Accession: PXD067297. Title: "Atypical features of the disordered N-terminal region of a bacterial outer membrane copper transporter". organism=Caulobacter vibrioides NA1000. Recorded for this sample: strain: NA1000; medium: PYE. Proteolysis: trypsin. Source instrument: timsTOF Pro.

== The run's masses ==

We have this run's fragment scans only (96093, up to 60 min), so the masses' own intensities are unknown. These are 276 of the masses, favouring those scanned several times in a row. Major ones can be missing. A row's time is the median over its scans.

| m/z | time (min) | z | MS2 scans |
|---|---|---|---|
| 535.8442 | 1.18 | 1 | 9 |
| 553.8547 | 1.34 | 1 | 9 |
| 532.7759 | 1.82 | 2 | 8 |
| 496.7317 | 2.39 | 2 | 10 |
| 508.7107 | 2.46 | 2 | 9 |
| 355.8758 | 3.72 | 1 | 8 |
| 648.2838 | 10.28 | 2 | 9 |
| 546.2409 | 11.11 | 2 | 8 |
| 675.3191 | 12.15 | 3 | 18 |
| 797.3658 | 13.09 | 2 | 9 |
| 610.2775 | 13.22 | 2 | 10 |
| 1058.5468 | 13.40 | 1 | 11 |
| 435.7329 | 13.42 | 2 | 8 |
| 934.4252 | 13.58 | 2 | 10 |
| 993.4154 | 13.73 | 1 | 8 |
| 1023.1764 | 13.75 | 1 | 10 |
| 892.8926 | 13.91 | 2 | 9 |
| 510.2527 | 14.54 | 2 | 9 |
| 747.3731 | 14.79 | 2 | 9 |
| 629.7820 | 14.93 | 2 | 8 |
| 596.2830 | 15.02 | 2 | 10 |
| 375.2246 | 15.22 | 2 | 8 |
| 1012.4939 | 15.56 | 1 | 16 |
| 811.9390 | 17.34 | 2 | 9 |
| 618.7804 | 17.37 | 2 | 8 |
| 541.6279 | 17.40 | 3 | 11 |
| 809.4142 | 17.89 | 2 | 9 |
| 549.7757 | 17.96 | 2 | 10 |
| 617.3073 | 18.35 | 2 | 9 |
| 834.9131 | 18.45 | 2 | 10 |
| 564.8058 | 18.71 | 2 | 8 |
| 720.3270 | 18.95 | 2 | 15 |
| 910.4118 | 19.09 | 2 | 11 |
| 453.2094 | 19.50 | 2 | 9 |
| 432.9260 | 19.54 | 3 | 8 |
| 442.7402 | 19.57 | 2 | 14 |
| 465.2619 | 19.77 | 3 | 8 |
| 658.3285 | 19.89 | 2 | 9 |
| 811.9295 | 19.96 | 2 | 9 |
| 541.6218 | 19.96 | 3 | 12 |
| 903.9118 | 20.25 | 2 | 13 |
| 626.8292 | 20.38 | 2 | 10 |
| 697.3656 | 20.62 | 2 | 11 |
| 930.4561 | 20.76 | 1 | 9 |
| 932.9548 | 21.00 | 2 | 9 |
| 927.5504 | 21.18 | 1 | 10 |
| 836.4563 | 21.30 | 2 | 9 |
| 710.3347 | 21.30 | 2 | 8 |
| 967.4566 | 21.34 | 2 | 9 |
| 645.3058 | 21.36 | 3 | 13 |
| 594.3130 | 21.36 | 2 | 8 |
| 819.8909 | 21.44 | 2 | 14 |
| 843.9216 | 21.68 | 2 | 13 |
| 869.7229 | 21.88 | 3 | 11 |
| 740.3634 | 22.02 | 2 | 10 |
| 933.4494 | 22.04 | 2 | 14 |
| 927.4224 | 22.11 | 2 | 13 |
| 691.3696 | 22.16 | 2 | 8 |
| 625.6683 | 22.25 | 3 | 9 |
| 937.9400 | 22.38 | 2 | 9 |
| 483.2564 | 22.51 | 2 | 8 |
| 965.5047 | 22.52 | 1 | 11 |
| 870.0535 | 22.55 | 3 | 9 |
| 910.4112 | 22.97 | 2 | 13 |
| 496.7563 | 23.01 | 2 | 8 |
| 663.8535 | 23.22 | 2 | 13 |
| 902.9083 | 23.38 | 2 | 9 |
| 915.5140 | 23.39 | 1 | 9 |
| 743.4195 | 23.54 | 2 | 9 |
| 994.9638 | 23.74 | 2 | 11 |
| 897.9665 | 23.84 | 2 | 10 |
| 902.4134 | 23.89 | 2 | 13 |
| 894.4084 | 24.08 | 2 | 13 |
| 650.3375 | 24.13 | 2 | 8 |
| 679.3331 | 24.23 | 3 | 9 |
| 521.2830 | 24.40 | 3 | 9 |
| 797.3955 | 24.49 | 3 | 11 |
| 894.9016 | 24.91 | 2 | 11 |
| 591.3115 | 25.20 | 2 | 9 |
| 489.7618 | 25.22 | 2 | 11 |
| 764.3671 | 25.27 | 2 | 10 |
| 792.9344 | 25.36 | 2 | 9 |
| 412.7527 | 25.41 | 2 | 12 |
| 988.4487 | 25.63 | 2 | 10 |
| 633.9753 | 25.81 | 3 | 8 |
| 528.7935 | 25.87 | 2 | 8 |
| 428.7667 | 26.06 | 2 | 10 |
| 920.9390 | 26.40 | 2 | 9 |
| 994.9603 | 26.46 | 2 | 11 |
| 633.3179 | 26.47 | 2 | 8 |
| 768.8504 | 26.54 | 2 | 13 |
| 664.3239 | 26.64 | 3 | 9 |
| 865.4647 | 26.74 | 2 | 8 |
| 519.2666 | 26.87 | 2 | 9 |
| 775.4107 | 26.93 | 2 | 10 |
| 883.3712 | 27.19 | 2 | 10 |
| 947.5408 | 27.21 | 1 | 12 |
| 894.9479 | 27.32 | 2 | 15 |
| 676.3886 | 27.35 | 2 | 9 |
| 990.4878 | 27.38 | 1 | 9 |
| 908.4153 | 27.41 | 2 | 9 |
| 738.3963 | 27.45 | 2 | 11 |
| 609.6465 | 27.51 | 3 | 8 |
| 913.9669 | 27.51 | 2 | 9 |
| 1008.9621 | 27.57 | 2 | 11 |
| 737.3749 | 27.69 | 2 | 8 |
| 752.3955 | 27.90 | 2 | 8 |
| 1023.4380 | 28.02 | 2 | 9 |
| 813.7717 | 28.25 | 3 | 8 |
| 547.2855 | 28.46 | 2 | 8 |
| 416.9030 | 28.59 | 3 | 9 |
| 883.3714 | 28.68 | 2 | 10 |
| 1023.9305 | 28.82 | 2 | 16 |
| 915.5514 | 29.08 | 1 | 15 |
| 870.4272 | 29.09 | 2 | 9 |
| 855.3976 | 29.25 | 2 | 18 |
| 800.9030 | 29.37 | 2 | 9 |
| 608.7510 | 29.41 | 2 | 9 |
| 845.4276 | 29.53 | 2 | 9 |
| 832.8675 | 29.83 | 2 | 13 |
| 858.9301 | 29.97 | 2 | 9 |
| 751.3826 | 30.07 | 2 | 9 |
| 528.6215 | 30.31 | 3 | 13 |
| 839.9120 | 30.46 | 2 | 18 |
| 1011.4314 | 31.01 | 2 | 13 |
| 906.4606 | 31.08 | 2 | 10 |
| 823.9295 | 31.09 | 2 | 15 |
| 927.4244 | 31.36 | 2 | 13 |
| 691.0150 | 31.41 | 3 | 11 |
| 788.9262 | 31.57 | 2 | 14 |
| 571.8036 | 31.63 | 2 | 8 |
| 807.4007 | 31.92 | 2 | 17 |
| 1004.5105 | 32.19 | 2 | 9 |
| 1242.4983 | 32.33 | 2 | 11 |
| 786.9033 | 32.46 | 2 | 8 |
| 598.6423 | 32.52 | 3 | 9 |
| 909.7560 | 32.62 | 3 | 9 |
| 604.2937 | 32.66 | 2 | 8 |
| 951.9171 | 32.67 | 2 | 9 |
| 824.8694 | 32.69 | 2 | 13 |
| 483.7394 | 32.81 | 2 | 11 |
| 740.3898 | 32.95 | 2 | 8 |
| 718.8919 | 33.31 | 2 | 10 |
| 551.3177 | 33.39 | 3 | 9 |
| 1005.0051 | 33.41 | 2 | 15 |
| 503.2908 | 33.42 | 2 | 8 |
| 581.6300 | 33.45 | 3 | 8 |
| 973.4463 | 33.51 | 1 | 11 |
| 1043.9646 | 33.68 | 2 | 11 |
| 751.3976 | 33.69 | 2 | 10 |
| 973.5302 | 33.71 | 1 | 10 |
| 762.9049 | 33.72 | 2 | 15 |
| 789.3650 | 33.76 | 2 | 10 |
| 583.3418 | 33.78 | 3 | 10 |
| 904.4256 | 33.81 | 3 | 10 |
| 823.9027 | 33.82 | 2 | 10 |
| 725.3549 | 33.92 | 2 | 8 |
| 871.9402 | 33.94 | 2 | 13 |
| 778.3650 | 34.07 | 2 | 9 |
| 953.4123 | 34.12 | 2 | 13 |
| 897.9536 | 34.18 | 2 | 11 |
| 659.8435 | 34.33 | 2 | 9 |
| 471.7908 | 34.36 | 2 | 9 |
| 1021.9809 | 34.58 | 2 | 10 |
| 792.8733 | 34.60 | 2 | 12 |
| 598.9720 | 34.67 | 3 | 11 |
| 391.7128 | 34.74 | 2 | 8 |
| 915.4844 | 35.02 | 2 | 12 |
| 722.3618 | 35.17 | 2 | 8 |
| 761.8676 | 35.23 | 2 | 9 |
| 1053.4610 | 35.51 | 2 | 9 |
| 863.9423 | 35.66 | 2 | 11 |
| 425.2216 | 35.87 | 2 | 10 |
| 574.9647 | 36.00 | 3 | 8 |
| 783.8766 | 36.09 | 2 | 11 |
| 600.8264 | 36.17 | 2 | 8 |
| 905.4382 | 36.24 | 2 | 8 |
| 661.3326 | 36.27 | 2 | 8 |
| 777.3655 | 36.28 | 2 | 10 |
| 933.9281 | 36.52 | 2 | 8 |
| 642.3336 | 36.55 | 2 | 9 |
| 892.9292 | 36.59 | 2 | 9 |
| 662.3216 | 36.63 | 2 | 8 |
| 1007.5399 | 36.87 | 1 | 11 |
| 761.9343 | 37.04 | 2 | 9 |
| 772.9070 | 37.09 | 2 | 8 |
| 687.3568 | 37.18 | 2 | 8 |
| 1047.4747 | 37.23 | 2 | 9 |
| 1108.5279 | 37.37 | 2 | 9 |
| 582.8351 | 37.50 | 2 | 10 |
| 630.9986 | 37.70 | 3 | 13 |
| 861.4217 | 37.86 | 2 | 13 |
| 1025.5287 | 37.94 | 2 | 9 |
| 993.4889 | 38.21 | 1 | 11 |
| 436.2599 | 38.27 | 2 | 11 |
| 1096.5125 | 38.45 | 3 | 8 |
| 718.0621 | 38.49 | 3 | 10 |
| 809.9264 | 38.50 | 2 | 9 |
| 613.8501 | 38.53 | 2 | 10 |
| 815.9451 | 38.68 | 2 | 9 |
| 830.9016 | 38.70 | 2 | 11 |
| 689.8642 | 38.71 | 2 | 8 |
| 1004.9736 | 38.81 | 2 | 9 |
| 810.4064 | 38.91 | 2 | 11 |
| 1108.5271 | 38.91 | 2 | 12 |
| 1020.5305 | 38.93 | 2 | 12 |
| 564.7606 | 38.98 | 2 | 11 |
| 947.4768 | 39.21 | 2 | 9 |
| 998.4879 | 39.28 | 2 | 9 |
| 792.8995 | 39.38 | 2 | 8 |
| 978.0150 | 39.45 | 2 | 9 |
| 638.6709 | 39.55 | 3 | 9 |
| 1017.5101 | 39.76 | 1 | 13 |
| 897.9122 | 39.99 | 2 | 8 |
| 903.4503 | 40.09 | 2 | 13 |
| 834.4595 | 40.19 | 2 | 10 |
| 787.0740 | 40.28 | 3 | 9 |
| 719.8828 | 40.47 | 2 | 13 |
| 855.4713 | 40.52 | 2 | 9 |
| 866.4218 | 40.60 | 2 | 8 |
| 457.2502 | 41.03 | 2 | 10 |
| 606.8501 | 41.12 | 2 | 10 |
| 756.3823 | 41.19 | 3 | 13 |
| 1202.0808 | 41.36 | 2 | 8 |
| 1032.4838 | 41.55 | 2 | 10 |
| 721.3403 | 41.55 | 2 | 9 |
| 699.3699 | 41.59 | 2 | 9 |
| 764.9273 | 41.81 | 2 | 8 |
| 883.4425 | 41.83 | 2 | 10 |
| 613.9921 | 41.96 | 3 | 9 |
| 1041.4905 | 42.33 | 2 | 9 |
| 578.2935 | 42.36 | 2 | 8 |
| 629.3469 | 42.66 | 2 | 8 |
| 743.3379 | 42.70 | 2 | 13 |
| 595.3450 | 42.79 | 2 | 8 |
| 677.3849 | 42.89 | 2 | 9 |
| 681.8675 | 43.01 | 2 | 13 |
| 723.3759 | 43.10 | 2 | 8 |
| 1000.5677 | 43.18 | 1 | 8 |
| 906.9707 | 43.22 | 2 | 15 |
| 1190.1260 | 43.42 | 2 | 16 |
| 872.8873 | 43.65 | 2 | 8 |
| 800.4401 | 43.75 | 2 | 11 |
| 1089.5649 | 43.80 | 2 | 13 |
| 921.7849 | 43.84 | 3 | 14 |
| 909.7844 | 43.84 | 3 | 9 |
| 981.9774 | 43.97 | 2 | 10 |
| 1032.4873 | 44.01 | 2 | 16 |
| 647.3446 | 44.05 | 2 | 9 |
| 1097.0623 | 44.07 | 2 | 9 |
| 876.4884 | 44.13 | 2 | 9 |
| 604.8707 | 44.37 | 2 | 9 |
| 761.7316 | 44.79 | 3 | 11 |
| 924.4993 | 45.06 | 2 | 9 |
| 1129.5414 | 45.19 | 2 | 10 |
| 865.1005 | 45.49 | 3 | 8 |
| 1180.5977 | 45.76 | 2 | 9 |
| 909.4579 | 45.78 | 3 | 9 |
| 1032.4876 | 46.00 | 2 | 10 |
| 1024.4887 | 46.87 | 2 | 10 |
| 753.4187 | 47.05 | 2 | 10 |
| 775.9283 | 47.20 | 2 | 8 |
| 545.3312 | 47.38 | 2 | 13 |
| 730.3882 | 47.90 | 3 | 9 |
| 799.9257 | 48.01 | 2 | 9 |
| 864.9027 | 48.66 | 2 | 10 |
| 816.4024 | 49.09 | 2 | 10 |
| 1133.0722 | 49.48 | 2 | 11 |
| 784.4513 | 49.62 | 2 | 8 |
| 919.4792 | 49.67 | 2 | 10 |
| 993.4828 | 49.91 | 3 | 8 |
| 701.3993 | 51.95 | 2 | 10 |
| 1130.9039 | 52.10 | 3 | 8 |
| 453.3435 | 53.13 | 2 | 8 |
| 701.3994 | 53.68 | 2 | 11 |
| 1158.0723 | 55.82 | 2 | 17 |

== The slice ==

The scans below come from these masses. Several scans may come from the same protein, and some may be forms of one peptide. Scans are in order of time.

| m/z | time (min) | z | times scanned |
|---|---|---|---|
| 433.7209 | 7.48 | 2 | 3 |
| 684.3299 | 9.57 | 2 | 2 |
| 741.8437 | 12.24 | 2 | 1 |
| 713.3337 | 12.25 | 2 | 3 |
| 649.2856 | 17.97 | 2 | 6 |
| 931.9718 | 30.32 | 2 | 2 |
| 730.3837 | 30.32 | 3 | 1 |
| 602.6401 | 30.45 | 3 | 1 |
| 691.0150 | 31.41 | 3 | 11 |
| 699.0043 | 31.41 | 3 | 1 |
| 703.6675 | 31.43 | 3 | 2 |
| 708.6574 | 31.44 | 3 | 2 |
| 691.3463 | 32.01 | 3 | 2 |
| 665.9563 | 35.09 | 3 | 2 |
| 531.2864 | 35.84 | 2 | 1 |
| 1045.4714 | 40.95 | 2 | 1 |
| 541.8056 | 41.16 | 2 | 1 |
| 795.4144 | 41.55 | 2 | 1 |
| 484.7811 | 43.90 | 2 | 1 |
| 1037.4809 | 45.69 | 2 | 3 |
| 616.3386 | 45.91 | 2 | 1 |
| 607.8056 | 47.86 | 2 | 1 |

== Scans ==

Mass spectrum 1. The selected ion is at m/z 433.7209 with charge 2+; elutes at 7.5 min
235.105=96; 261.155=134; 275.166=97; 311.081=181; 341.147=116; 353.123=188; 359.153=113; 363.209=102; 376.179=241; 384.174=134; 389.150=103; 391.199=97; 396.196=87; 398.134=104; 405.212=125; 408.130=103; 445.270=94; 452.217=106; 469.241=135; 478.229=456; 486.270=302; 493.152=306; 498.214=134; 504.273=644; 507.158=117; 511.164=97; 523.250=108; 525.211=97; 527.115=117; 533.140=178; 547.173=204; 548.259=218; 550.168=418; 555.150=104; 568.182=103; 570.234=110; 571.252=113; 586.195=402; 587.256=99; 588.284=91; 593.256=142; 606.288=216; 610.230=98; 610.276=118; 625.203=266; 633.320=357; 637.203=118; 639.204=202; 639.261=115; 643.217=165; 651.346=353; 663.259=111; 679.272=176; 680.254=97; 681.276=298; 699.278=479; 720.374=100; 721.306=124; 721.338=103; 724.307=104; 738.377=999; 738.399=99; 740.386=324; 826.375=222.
Peaks accounted for:
261.155 → y2
376.179 → y3
504.273 → y4
651.346 → y5
738.377 → y6
405.212 → y7++
606.288 → b6
359.153 → y3-NH3
486.270 → y4-H2O
720.374 → y6-H2O
391.199 → int(FKD)
478.229 → int(SFKD)
Best match: GASFKDNK (confident, 99%)
Protein: Beta-barrel porin type 2 (CCNA_00162, A0A0H3C3X1)

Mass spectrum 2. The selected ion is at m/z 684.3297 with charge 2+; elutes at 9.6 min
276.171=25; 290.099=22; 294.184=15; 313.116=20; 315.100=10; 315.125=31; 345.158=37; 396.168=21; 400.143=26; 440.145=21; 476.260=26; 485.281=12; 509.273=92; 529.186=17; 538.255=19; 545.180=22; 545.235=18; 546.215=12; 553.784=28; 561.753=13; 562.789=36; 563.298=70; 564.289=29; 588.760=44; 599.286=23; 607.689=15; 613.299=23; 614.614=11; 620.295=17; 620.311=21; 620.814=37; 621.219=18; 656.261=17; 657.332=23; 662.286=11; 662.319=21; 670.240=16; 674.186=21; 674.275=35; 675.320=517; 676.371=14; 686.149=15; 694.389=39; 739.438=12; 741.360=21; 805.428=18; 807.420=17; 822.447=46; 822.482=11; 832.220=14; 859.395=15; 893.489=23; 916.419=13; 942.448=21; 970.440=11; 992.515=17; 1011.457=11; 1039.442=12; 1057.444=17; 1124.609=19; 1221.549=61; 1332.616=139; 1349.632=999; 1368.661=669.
Peaks accounted for:
294.184 → y2
509.273 → y5
694.389 → y6
822.447 → y7
893.489 → y8
562.789 → y11++
620.295 → y12++
546.215 → b6
674.275 → b7
859.395 → b8
916.419 → b9
1221.549 → b12
276.171 → y2-H2O
676.371 → y6-H2O
805.428 → y7-NH3
553.784 → y11-H2O++
313.116 → b3-H2O
400.143 → b4-H2O
529.186 → b6-NH3
656.261 → b7-H2O
1057.444 → b11-NH3
675.320 → prec-H2O++
290.099 → int(DSS)
Best match: QDSSGAQK(cam)GASFK (probable, 90%)
Protein: Beta-barrel porin type 2 (CCNA_00162, A0A0H3C3X1)

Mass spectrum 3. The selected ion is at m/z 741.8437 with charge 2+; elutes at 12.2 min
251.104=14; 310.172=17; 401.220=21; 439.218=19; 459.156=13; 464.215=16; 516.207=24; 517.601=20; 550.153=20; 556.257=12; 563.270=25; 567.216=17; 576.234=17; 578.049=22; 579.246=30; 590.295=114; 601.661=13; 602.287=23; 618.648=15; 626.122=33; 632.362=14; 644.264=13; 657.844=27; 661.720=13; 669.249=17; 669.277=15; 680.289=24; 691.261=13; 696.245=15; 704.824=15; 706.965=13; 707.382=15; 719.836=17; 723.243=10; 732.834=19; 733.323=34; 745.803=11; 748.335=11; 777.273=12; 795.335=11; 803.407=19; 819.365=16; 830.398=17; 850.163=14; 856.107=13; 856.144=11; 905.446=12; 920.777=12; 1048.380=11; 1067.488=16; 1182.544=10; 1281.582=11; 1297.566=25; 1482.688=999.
Peaks accounted for:
590.295 → y5
803.407 → y7
1182.544 → y10
1297.566 → y11
464.215 → b3
579.246 → b4
680.289 → b5
732.834 → prec-H2O++
733.323 → prec-NH3++
1482.688 → prec
Best match: K(cam)DYDTNVATQDR (possible, 40%)
Protein: Beta-barrel porin type 2 (CCNA_00162, A0A0H3C3X1), if the peptide is right

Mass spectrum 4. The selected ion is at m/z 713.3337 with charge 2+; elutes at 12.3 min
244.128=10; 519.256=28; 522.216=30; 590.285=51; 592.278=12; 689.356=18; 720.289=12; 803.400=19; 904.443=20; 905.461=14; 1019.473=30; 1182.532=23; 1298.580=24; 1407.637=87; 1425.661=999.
Peaks accounted for:
519.256 → y4
590.285 → y5
689.356 → y6
803.400 → y7
904.443 → y8
1019.473 → y9
1182.532 → y10
244.128 → b2
522.216 → b4
720.289 → b6-NH3
1425.661 → prec
Best match: KDYDTNVATQDR (confident, 99%)
Protein: Beta-barrel porin type 2 (CCNA_00162, A0A0H3C3X1)

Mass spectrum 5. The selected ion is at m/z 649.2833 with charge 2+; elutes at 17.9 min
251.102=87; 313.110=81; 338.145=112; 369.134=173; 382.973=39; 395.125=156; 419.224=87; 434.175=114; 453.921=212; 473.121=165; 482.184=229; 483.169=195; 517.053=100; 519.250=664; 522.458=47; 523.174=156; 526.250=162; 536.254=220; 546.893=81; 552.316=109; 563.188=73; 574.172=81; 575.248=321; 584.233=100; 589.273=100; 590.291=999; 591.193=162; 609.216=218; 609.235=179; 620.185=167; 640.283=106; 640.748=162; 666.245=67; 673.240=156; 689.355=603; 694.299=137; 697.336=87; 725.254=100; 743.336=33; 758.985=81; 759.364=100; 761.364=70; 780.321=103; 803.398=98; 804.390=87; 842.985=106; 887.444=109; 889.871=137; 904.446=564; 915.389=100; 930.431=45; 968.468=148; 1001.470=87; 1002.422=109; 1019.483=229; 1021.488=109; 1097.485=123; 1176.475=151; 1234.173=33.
Against scan 4, the neutral mass is about 128.10 Da lighter. Recurring here: that scan's y4, y5, y6, y7, y8 and y9.
Peaks accounted for:
519.250 → y4
590.291 → y5
689.355 → y6
803.398 → y7
904.446 → y8
1019.483 → y9
609.216 → b5
1001.470 → y9-H2O
251.102 → a2
640.283 → prec-H2O++
Best match: DYDTNVATQDR (confident, 99%)
Protein: Beta-barrel porin type 2 (CCNA_00162, A0A0H3C3X1)

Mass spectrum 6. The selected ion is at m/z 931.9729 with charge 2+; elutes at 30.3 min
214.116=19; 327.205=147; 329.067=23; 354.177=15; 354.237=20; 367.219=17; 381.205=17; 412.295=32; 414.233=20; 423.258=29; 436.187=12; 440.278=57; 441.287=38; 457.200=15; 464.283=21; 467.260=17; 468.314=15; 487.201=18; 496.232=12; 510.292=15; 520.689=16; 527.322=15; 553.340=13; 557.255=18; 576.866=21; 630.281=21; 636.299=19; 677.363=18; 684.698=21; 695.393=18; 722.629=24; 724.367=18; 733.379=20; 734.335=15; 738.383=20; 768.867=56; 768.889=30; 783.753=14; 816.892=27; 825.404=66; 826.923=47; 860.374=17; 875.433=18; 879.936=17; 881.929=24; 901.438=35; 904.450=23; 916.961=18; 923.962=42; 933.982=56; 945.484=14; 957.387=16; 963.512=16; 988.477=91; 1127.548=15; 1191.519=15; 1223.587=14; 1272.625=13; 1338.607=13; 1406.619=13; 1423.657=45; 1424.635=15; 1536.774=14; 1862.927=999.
Peaks accounted for:
496.232 → y4
738.383 → y6
901.438 → y7
988.477 → y8
1423.657 → y12
768.867 → y13++
825.404 → y14++
214.116 → b2
327.205 → b3
440.278 → b4
527.322 → b5
1406.619 → y12-NH3
816.892 → y14-NH3++
423.258 → b4-NH3
510.292 → b5-NH3
945.484 → b9-NH3
1862.927 → prec
Best match: NVLLSANYSYGK(cam)DAYK (likely, 70%)
Protein: Beta-barrel porin type 2 (CCNA_00162, A0A0H3C3X1), if the peptide is right

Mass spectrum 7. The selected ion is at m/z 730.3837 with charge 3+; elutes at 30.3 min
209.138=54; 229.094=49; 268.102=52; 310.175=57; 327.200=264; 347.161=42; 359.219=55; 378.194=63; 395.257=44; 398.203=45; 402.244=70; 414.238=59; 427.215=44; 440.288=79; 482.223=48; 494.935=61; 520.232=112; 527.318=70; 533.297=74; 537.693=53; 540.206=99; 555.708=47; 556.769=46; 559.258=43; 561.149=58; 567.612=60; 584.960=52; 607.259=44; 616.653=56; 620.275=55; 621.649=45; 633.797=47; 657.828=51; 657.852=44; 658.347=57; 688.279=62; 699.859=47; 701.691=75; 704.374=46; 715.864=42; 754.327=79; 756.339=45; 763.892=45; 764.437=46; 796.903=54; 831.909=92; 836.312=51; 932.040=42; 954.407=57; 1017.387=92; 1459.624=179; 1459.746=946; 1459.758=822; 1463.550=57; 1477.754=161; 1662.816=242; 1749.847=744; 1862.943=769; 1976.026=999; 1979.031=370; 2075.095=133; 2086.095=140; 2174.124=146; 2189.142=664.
Peaks accounted for:
402.244 → y4
764.437 → y7
657.852 → y12++
1477.754 → y13
1662.816 → y15
831.909 → y15++
1749.847 → y16
1862.943 → y17
621.649 → y17+++
1976.026 → y18
2075.095 → y19
327.200 → b3
440.288 → b4
527.318 → b5
1459.746 → y13-H2O
310.175 → b3-NH3
2189.142 → prec
658.347 → y12++ 13C
Best match: NVLLSANYSYGKDAYKGVAR (probable, 90%)
Protein: Beta-barrel porin type 2 (CCNA_00162, A0A0H3C3X1)

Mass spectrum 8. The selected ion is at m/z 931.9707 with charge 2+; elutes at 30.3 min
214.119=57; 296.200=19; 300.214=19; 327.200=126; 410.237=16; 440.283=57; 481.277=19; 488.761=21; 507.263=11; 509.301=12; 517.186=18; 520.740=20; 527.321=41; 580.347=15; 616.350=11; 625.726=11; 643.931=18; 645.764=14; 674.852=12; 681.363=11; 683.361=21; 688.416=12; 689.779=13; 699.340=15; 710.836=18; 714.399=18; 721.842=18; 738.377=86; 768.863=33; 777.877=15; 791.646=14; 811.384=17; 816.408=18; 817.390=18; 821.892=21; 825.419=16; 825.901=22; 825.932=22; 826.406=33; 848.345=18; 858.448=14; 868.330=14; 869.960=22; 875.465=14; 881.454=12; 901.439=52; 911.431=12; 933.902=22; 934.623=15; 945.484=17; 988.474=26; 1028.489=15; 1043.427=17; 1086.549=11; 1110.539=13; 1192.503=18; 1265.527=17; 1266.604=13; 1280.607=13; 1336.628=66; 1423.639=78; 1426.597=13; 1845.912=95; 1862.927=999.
Relative to scan 7, the neutral mass is about 326.20 Da lighter. Shared peaks include scan 7's b3, b4 and b5. Shifted by that mass: that scan's y15 to 1336.628 (y11 here), y16 to 1423.639 (y12 here).
Peaks accounted for:
681.363 → y5
738.377 → y6
901.439 → y7
988.474 → y8
1336.628 → y11
1423.639 → y12
768.863 → y13++
825.419 → y14++
214.119 → b2
327.200 → b3
440.283 → b4
527.321 → b5
875.465 → b8
816.408 → y14-H2O++
509.301 → b5-H2O
580.347 → b6-H2O
858.448 → b8-NH3
945.484 → b9-NH3
1862.927 → prec
Best match: NVLLSANYSYGK(cam)DAYK (likely, 65%)
Protein: Beta-barrel porin type 2 (CCNA_00162, A0A0H3C3X1), if the peptide is right

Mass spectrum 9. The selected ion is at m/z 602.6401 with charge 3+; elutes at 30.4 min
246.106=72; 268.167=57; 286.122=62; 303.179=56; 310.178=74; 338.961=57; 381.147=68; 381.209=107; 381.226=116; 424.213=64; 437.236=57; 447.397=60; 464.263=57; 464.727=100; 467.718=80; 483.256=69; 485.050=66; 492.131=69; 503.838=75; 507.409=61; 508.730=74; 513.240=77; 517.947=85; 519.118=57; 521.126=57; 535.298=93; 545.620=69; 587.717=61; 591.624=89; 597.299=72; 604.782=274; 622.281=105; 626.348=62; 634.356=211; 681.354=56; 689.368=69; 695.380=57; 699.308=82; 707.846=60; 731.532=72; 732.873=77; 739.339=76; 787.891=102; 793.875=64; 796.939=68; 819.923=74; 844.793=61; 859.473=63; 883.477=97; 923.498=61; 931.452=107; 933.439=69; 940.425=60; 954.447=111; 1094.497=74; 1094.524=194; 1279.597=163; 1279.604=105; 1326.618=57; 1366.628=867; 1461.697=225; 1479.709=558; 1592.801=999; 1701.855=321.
Relative to scan 7, the neutral mass is about 383.23 Da lighter. Moved by the same mass: scan 7's y7 to 381.209 (y3 here), y13 to 1094.524 (y9 here), y15 to 1279.597 (y11 here), y16 to 1366.628 (y12 here), y17 to 1479.709 (y13 here).
Peaks accounted for:
310.178 → y2
381.209 → y3
681.354 → y6
931.452 → y8
1094.524 → y9
604.782 → y10++
1279.597 → y11
1366.628 → y12
1479.709 → y13
1592.801 → y14
1461.697 → y13-H2O
787.891 → y14-H2O++
695.380 → b7-NH3
Best match: NVLLSANYSYGKDAYK (confident, 99%)
Protein: Beta-barrel porin type 2 (CCNA_00162, A0A0H3C3X1)

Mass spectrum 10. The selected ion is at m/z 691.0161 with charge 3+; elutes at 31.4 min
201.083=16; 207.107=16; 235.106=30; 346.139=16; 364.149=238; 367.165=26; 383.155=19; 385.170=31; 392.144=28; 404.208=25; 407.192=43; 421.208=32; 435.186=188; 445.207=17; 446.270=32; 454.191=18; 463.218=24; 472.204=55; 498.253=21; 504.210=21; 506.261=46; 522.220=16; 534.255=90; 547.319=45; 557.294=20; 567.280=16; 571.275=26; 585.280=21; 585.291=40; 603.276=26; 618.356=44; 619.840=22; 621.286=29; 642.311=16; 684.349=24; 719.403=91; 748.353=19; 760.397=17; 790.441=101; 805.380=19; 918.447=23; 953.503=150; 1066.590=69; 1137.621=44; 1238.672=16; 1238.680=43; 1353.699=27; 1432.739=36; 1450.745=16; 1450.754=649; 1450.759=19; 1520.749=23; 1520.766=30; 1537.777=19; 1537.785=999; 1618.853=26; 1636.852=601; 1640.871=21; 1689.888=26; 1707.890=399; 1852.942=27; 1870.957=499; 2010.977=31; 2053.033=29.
Peaks accounted for:
446.270 → y4
547.319 → y5
618.356 → y6
719.403 → y7
790.441 → y8
953.503 → y9
1066.590 → y10
1137.621 → y11
1238.672 → y12
619.840 → y12++
1353.699 → y13
1450.754 → y14
1537.785 → y15
1636.852 → y16
1707.890 → y17
1870.957 → y18
364.149 → b3
435.186 → b4
534.255 → b5
621.286 → b6
1432.739 → y14-H2O
1520.766 → y15-NH3
760.397 → y15-H2O++
1618.853 → y16-H2O
1689.888 → y17-H2O
1852.942 → y18-H2O
346.139 → b3-H2O
603.276 → b6-H2O
407.192 → a4
506.261 → a5
235.106 → int(YA)
385.170 → int(PDTA)
421.208 → int(YAVS)
463.218 → int(EYAV)
498.253 → int(PDTAI)
Best match: AEYAVSPDTAIYATATGNKK (confident, 99%)
Protein: Beta-barrel porin type 2 (CCNA_00162, A0A0H3C3X1)

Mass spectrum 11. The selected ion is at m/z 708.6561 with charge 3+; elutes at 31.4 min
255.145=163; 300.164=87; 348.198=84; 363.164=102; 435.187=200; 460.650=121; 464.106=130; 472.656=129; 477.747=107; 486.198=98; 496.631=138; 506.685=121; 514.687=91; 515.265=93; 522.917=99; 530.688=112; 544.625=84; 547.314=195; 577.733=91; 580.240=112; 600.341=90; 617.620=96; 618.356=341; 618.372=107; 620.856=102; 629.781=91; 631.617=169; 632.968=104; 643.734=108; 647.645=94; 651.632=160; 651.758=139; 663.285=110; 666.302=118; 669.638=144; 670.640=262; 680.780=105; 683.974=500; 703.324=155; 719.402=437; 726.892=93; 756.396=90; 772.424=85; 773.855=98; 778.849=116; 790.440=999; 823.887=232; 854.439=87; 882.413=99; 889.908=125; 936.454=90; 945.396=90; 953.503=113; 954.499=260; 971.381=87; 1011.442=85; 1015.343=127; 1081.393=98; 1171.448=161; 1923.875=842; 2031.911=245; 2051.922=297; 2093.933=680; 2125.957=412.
Peaks accounted for:
547.314 → y5
618.356 → y6
719.402 → y7
790.440 → y8
953.503 → y9
1923.875 → y18
435.187 → b4
1171.448 → b11
600.341 → y6-H2O
772.424 → y8-H2O
300.164 → int(GNK)
Best match: AEYAVSPDTAIYATATGNKK plus an iron(III) ion in place of three protons (+52.911 Da), site not determined (possible, 40%)
Protein: Beta-barrel porin type 2 (CCNA_00162, A0A0H3C3X1), if the peptide is right

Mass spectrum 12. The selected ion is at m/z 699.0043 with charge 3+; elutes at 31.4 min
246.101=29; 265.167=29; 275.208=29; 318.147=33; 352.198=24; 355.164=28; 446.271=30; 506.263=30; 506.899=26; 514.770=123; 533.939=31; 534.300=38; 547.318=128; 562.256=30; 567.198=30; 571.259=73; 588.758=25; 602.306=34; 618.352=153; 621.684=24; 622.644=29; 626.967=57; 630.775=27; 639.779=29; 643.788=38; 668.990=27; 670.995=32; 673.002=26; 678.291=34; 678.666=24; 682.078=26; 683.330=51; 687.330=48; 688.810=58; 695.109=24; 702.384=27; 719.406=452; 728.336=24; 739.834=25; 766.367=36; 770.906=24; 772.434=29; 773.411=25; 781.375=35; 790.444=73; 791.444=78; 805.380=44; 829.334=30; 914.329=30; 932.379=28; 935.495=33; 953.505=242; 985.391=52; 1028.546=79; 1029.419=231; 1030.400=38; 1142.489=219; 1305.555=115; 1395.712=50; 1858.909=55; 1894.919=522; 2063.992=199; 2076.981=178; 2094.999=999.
Compared with scan 10, this peptide measures about 23.96 Da heavier. The peaks in common include scan 10's y4, y5, y6, y7, y8 and y9. Shifted by that mass: that scan's y18 to 1894.919.
Peaks accounted for:
275.208 → y2
446.271 → y4
547.318 → y5
618.352 → y6
719.406 → y7
790.444 → y8
953.505 → y9
781.375 → y15++
1894.919 → y18
1029.419 → b10
1142.489 → b11
1305.555 → b12
702.384 → y7-NH3
772.434 → y8-H2O
773.411 → y8-NH3
935.495 → y9-H2O
2094.999 → prec
Best match: AEYAVSPDTAIYATATGNKK with an aluminium ion in place of three protons (+23.958 Da); the site is not settled (probable, 90%)
Protein: Beta-barrel porin type 2 (CCNA_00162, A0A0H3C3X1)

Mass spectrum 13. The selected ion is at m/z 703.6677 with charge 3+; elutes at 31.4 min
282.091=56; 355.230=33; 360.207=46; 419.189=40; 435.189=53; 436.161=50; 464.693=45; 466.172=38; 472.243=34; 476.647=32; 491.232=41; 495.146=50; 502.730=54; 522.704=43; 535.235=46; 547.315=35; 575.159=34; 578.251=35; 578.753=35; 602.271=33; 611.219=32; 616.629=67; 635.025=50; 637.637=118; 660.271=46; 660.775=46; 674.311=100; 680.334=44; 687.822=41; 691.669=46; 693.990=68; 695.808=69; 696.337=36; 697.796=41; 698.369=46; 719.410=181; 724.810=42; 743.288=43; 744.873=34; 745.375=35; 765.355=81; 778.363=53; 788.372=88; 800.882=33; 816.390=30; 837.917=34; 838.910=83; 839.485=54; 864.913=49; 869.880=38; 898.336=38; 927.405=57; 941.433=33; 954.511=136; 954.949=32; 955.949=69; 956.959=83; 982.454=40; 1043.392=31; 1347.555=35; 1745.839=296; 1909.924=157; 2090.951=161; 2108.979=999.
Peaks accounted for:
547.315 → y5
719.410 → y7
360.207 → y7++
696.337 → y13++
744.873 → y14++
788.372 → y15++
837.917 → y16++
1745.839 → y17
954.949 → y18++
435.189 → b4
1043.392 → b10
687.822 → y13-NH3++
864.913 → y17-NH3++
745.375 → y14++ 13C
Best match: AEYAVSPDTAIYATATGNKK with a potassium ion in place of a proton (+37.956 Da); the site is not settled (possible, 40%)
Protein: Beta-barrel porin type 2 (CCNA_00162, A0A0H3C3X1), if the peptide is right

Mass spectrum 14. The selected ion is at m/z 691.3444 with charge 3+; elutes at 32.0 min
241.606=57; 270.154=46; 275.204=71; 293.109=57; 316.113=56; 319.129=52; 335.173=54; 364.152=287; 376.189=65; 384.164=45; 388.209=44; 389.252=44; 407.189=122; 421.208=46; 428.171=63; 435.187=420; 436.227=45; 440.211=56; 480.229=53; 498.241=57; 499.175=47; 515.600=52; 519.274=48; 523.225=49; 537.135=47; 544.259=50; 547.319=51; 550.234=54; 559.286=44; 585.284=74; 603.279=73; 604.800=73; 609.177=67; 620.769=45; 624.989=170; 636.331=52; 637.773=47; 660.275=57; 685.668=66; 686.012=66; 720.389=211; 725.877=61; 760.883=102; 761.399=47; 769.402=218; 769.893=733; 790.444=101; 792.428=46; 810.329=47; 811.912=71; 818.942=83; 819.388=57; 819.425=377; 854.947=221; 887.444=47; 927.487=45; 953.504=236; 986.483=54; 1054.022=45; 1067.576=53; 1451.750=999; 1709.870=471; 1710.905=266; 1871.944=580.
Peaks accounted for: none
Best match: unidentified

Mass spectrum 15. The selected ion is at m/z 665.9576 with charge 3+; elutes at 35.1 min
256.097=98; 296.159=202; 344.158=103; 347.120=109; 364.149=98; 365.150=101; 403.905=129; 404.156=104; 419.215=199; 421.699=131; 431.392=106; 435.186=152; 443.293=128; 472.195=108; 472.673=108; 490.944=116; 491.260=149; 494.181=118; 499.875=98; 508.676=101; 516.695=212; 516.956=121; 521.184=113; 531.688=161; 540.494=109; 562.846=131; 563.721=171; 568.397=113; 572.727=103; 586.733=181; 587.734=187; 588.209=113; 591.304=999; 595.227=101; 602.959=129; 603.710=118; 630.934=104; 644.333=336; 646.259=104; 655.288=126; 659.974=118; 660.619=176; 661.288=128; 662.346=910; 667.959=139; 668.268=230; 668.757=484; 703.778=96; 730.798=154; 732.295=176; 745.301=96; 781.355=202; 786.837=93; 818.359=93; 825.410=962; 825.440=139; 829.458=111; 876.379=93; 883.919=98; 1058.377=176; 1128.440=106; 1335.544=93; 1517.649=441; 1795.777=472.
Peaks accounted for:
591.304 → y6
296.159 → y6++
662.346 → y7
825.410 → y8
1795.777 → y17
364.149 → b3
435.186 → b4
1058.377 → b10
644.333 → y7-H2O
344.158 → int(ATGN)
Best match: AEYAVSPDTAIYATATGNK and an iron(III) ion in place of three protons (+52.911 Da), position not fixed by the fragments (possible, 40%)
Protein: Beta-barrel porin type 2 (CCNA_00162, A0A0H3C3X1), if the peptide is right

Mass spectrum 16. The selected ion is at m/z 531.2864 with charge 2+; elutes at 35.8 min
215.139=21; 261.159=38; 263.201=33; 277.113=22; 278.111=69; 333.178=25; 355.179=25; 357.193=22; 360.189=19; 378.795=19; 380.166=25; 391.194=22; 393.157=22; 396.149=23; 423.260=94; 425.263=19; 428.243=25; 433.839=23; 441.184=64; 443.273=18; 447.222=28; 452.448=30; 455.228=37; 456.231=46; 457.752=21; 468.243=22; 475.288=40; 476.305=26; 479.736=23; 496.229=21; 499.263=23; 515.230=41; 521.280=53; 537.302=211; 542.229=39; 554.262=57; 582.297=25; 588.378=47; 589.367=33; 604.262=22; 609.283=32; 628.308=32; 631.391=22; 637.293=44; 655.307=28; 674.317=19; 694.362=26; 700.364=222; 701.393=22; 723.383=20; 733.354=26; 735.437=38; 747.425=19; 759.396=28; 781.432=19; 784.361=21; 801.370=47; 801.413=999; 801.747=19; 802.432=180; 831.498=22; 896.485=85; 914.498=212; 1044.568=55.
Peaks accounted for:
423.260 → y3
537.302 → y4
700.364 → y5
801.413 → y6
914.498 → y7
457.752 → y7++
261.159 → b2
896.485 → y7-H2O
784.361 → b6-H2O
215.139 → int(LT)
278.111 → int(YN)
391.194 → int(NYL)
554.262 → int(YNYL)
Best match: FLTYNYLK (confident, 99%)
Protein: Beta-barrel porin type 2 (CCNA_00162, A0A0H3C3X1)

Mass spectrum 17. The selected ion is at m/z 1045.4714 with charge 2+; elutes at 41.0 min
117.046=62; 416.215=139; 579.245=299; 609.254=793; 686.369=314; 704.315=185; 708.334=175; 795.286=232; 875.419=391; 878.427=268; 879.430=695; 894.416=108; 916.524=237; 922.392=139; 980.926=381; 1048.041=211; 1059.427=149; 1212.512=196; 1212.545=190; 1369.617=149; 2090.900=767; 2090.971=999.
Peaks accounted for:
708.334 → y6
1212.545 → y11
609.254 → b6
878.427 → b9
704.315 → b7-H2O
Best match: SSDGYVIGVGANFDVSEAM(ox)R (possible, 60%)
Protein: Beta-barrel porin type 2 (CCNA_00162, A0A0H3C3X1), if the peptide is right

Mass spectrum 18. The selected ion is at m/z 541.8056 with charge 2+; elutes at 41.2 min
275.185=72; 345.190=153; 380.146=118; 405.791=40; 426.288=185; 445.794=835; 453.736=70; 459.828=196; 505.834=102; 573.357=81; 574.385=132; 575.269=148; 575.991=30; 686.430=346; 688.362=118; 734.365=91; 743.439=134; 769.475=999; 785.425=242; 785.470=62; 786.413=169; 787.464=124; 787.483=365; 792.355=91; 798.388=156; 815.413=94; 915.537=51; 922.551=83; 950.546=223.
Peaks accounted for:
426.288 → b4
573.357 → b5
686.430 → b6
787.483 → b7
950.546 → b8
380.146 → y3-NH3
769.475 → b7-H2O
922.551 → a8
Best match: RVGLFLTYN (confident, 99%)
Protein: Beta-barrel porin type 2 (CCNA_00162, A0A0H3C3X1)

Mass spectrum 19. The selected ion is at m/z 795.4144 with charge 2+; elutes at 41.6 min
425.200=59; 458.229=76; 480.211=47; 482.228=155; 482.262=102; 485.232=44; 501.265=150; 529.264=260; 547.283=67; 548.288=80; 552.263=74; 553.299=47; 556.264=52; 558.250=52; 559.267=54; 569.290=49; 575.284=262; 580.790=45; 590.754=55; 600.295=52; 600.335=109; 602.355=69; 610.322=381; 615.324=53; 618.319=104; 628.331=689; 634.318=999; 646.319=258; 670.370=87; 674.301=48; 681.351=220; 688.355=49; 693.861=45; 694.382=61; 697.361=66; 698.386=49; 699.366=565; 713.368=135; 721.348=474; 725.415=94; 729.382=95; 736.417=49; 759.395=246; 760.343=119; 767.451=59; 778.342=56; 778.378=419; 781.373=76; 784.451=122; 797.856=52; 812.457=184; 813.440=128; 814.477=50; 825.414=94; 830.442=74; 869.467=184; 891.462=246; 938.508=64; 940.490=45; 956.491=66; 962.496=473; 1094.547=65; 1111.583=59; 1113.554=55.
Peaks accounted for:
634.318 → y6
721.348 → y7
778.378 → y8
891.462 → y9
962.496 → y10
458.229 → b4
529.264 → b5
628.331 → b6
699.366 → b7
812.457 → b8
869.467 → b9
956.491 → b10
610.322 → b6-H2O
681.351 → b7-H2O
938.508 → b10-H2O
501.265 → a5
600.335 → a6
Best match: SIQEAVALGSPGYIAN (probable, 90%)
Protein: Beta-barrel porin type 2 (CCNA_00162, A0A0H3C3X1)

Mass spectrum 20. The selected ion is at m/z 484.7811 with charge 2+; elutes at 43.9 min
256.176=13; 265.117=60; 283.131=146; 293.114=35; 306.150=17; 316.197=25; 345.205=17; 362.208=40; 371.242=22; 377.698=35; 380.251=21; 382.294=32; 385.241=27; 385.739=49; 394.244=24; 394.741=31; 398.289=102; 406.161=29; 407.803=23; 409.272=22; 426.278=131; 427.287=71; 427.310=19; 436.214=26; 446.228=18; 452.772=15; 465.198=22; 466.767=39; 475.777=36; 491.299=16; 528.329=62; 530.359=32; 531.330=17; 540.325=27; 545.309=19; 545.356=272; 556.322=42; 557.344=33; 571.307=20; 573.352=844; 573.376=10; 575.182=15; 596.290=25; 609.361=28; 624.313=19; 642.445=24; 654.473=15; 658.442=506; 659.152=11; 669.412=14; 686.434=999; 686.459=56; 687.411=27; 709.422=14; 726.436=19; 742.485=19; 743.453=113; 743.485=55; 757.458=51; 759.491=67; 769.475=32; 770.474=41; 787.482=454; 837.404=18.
Relative to scan 18, the neutral mass is about 114.05 Da lighter. Recurring here: that scan's b4, b5, b6 and b7.
Peaks accounted for:
283.131 → y2
256.176 → b2
426.278 → b4
573.352 → b5
686.434 → b6
787.482 → b7
394.244 → b7++
265.117 → y2-H2O
556.322 → b5-NH3
669.412 → b6-NH3
769.475 → b7-H2O
385.241 → b7-H2O++
398.289 → a4
545.356 → a5
658.442 → a6
759.491 → a7
475.777 → prec-H2O++
362.208 → int(FLT)
Best match: RVGLFLTY (probable, 95%)
Protein: Beta-barrel porin type 2 (CCNA_00162, A0A0H3C3X1)

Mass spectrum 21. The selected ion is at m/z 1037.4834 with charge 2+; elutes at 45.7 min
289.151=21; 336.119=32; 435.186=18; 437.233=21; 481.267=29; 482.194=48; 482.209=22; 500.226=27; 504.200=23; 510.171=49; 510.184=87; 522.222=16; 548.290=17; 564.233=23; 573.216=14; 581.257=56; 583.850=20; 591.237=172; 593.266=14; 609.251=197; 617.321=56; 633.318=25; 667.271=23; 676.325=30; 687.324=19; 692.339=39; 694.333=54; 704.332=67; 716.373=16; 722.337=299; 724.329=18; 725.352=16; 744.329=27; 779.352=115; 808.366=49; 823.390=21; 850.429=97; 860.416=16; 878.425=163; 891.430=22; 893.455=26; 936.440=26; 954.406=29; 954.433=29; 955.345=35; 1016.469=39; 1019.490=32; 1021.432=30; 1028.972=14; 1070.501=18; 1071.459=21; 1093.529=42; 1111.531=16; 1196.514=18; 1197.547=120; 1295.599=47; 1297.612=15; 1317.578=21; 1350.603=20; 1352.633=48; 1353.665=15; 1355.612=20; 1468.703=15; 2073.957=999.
Peaks accounted for:
593.266 → y5
692.339 → y6
954.433 → y8
1196.514 → y11
1295.599 → y12
1352.633 → y13
510.184 → b5
609.251 → b6
722.337 → b7
779.352 → b8
878.425 → b9
936.440 → y8-H2O
591.237 → b6-H2O
704.332 → b7-H2O
860.416 → b9-H2O
581.257 → a6
850.429 → a9
1028.972 → prec-NH3++
2073.957 → prec
336.119 → int(DGY)
435.186 → int(DGYV)
Best match: SSDGYVIGVGANFDVSEAMR (probable, 90%)
Protein: Beta-barrel porin type 2 (CCNA_00162, A0A0H3C3X1)

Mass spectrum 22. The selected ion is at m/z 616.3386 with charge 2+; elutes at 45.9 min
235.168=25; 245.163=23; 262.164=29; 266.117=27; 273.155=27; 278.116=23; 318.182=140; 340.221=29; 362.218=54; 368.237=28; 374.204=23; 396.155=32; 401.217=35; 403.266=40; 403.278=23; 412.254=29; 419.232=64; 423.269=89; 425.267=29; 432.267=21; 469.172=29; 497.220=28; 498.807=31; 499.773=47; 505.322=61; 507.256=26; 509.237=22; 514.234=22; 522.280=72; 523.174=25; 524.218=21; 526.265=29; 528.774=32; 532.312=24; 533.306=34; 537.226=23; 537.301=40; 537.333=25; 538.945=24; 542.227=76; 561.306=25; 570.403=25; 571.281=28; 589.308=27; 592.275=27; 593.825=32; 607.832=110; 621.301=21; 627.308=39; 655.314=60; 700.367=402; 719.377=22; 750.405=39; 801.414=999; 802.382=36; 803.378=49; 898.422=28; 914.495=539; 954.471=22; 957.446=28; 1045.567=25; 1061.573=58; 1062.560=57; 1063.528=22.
Compared with scan 16, the neutral mass is about 170.10 Da heavier. The peaks in common include scan 16's y4, y5, y6 and y7.
Peaks accounted for:
537.301 → y4
700.367 → y5
801.414 → y6
401.217 → y6++
914.495 → y7
1061.573 → y8
318.182 → b3
532.312 → b5
522.280 → y8-H2O++
954.471 → b8-H2O
607.832 → prec-NH3++
278.116 → int(YN)
542.227 → int(TYNY)
Best match: GLFLTYNYLK (confident, 99%)
Protein: Beta-barrel porin type 2 (CCNA_00162, A0A0H3C3X1)

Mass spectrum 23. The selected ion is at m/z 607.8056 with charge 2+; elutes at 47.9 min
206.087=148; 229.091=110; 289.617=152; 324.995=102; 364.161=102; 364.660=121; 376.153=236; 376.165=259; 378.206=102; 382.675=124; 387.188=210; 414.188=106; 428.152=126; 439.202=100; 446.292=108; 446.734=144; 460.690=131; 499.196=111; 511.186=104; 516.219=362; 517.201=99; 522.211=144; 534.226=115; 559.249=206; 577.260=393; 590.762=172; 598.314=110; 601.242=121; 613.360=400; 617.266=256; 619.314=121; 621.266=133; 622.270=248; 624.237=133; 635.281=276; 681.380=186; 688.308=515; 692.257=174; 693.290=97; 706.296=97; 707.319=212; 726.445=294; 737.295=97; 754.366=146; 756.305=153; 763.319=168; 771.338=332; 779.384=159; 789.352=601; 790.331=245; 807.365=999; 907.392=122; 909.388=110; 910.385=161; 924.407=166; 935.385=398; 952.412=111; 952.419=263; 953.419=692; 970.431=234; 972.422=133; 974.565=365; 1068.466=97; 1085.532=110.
Peaks accounted for:
681.380 → y6
229.091 → b2
376.165 → b3
534.226 → b5
635.281 → b6
807.365 → b8
970.431 → b9
516.219 → b5-H2O
517.201 → b5-NH3
617.266 → b6-H2O
688.308 → b7-H2O
789.352 → b8-H2O
790.331 → b8-NH3
952.419 → b9-H2O
953.419 → b9-NH3
378.206 → int(TYL)
Best match: NNFSATATYLL (confident, 99%)
Protein: Beta-barrel porin type 2 (CCNA_00162, A0A0H3C3X1)

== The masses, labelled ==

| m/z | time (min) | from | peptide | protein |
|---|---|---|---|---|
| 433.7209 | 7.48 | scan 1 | GASFKDNK | Beta-barrel porin type 2 (A0A0H3C3X1) |
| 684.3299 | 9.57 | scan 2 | QDSSGAQK(cam)GASFK | Beta-barrel porin type 2 (A0A0H3C3X1) |
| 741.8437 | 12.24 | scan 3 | K(cam)DYDTNVATQDR (only a guess) | Beta-barrel porin type 2 (A0A0H3C3X1), if the peptide is right |
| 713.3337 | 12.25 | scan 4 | KDYDTNVATQDR | Beta-barrel porin type 2 (A0A0H3C3X1) |
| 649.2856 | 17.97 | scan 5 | DYDTNVATQDR | Beta-barrel porin type 2 (A0A0H3C3X1) |
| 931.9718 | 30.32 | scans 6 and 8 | NVLLSANYSYGK(cam)DAYK (uncertain) | Beta-barrel porin type 2 (A0A0H3C3X1), if the peptide is right |
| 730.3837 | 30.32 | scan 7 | NVLLSANYSYGKDAYKGVAR | Beta-barrel porin type 2 (A0A0H3C3X1) |
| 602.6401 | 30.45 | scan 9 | NVLLSANYSYGKDAYK | Beta-barrel porin type 2 (A0A0H3C3X1) |
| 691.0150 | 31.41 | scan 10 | AEYAVSPDTAIYATATGNKK | Beta-barrel porin type 2 (A0A0H3C3X1) |
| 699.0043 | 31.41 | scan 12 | AEYAVSPDTAIYATATGNKK plus an aluminium ion in place of three protons (+23.958 Da), site not determined | Beta-barrel porin type 2 (A0A0H3C3X1) |
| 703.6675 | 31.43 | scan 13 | AEYAVSPDTAIYATATGNKK plus a potassium ion in place of a proton (+37.956 Da), site not determined (only a guess) | Beta-barrel porin type 2 (A0A0H3C3X1), if the peptide is right |
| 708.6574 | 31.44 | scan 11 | AEYAVSPDTAIYATATGNKK with an iron(III) ion in place of three protons (+52.911 Da) (unlocalised) (only a guess) | Beta-barrel porin type 2 (A0A0H3C3X1), if the peptide is right |
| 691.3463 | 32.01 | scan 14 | unlabelled | - |
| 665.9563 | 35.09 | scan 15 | AEYAVSPDTAIYATATGNK, carrying an iron(III) ion in place of three protons (+52.911 Da) at an undetermined site (only a guess) | Beta-barrel porin type 2 (A0A0H3C3X1), if the peptide is right |
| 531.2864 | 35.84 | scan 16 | FLTYNYLK | Beta-barrel porin type 2 (A0A0H3C3X1) |
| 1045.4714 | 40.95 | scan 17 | SSDGYVIGVGANFDVSEAM(ox)R (uncertain) | Beta-barrel porin type 2 (A0A0H3C3X1), if the peptide is right |
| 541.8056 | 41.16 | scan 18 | RVGLFLTYN | Beta-barrel porin type 2 (A0A0H3C3X1) |
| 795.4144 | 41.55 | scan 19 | SIQEAVALGSPGYIAN | Beta-barrel porin type 2 (A0A0H3C3X1) |
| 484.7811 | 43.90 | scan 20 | RVGLFLTY | Beta-barrel porin type 2 (A0A0H3C3X1) |
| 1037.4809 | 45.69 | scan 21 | SSDGYVIGVGANFDVSEAMR | Beta-barrel porin type 2 (A0A0H3C3X1) |
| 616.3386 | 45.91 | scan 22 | GLFLTYNYLK | Beta-barrel porin type 2 (A0A0H3C3X1) |
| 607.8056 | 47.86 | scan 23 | NNFSATATYLL | Beta-barrel porin type 2 (A0A0H3C3X1) |

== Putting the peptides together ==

- Scans 1, 2, 4, 5, 7, 9, 10, 12, 16, 18, 19, 20, 21, 22 and 23: 14 peptides of Beta-barrel porin type 2 (CCNA_00162, A0A0H3C3X1). These scans cover residues 225-275, 321-336, 349-368, 373-383 and 386-413 of its 422 residues. Scans 3, 6, 8, 11, 13, 15 and 17 may belong here too.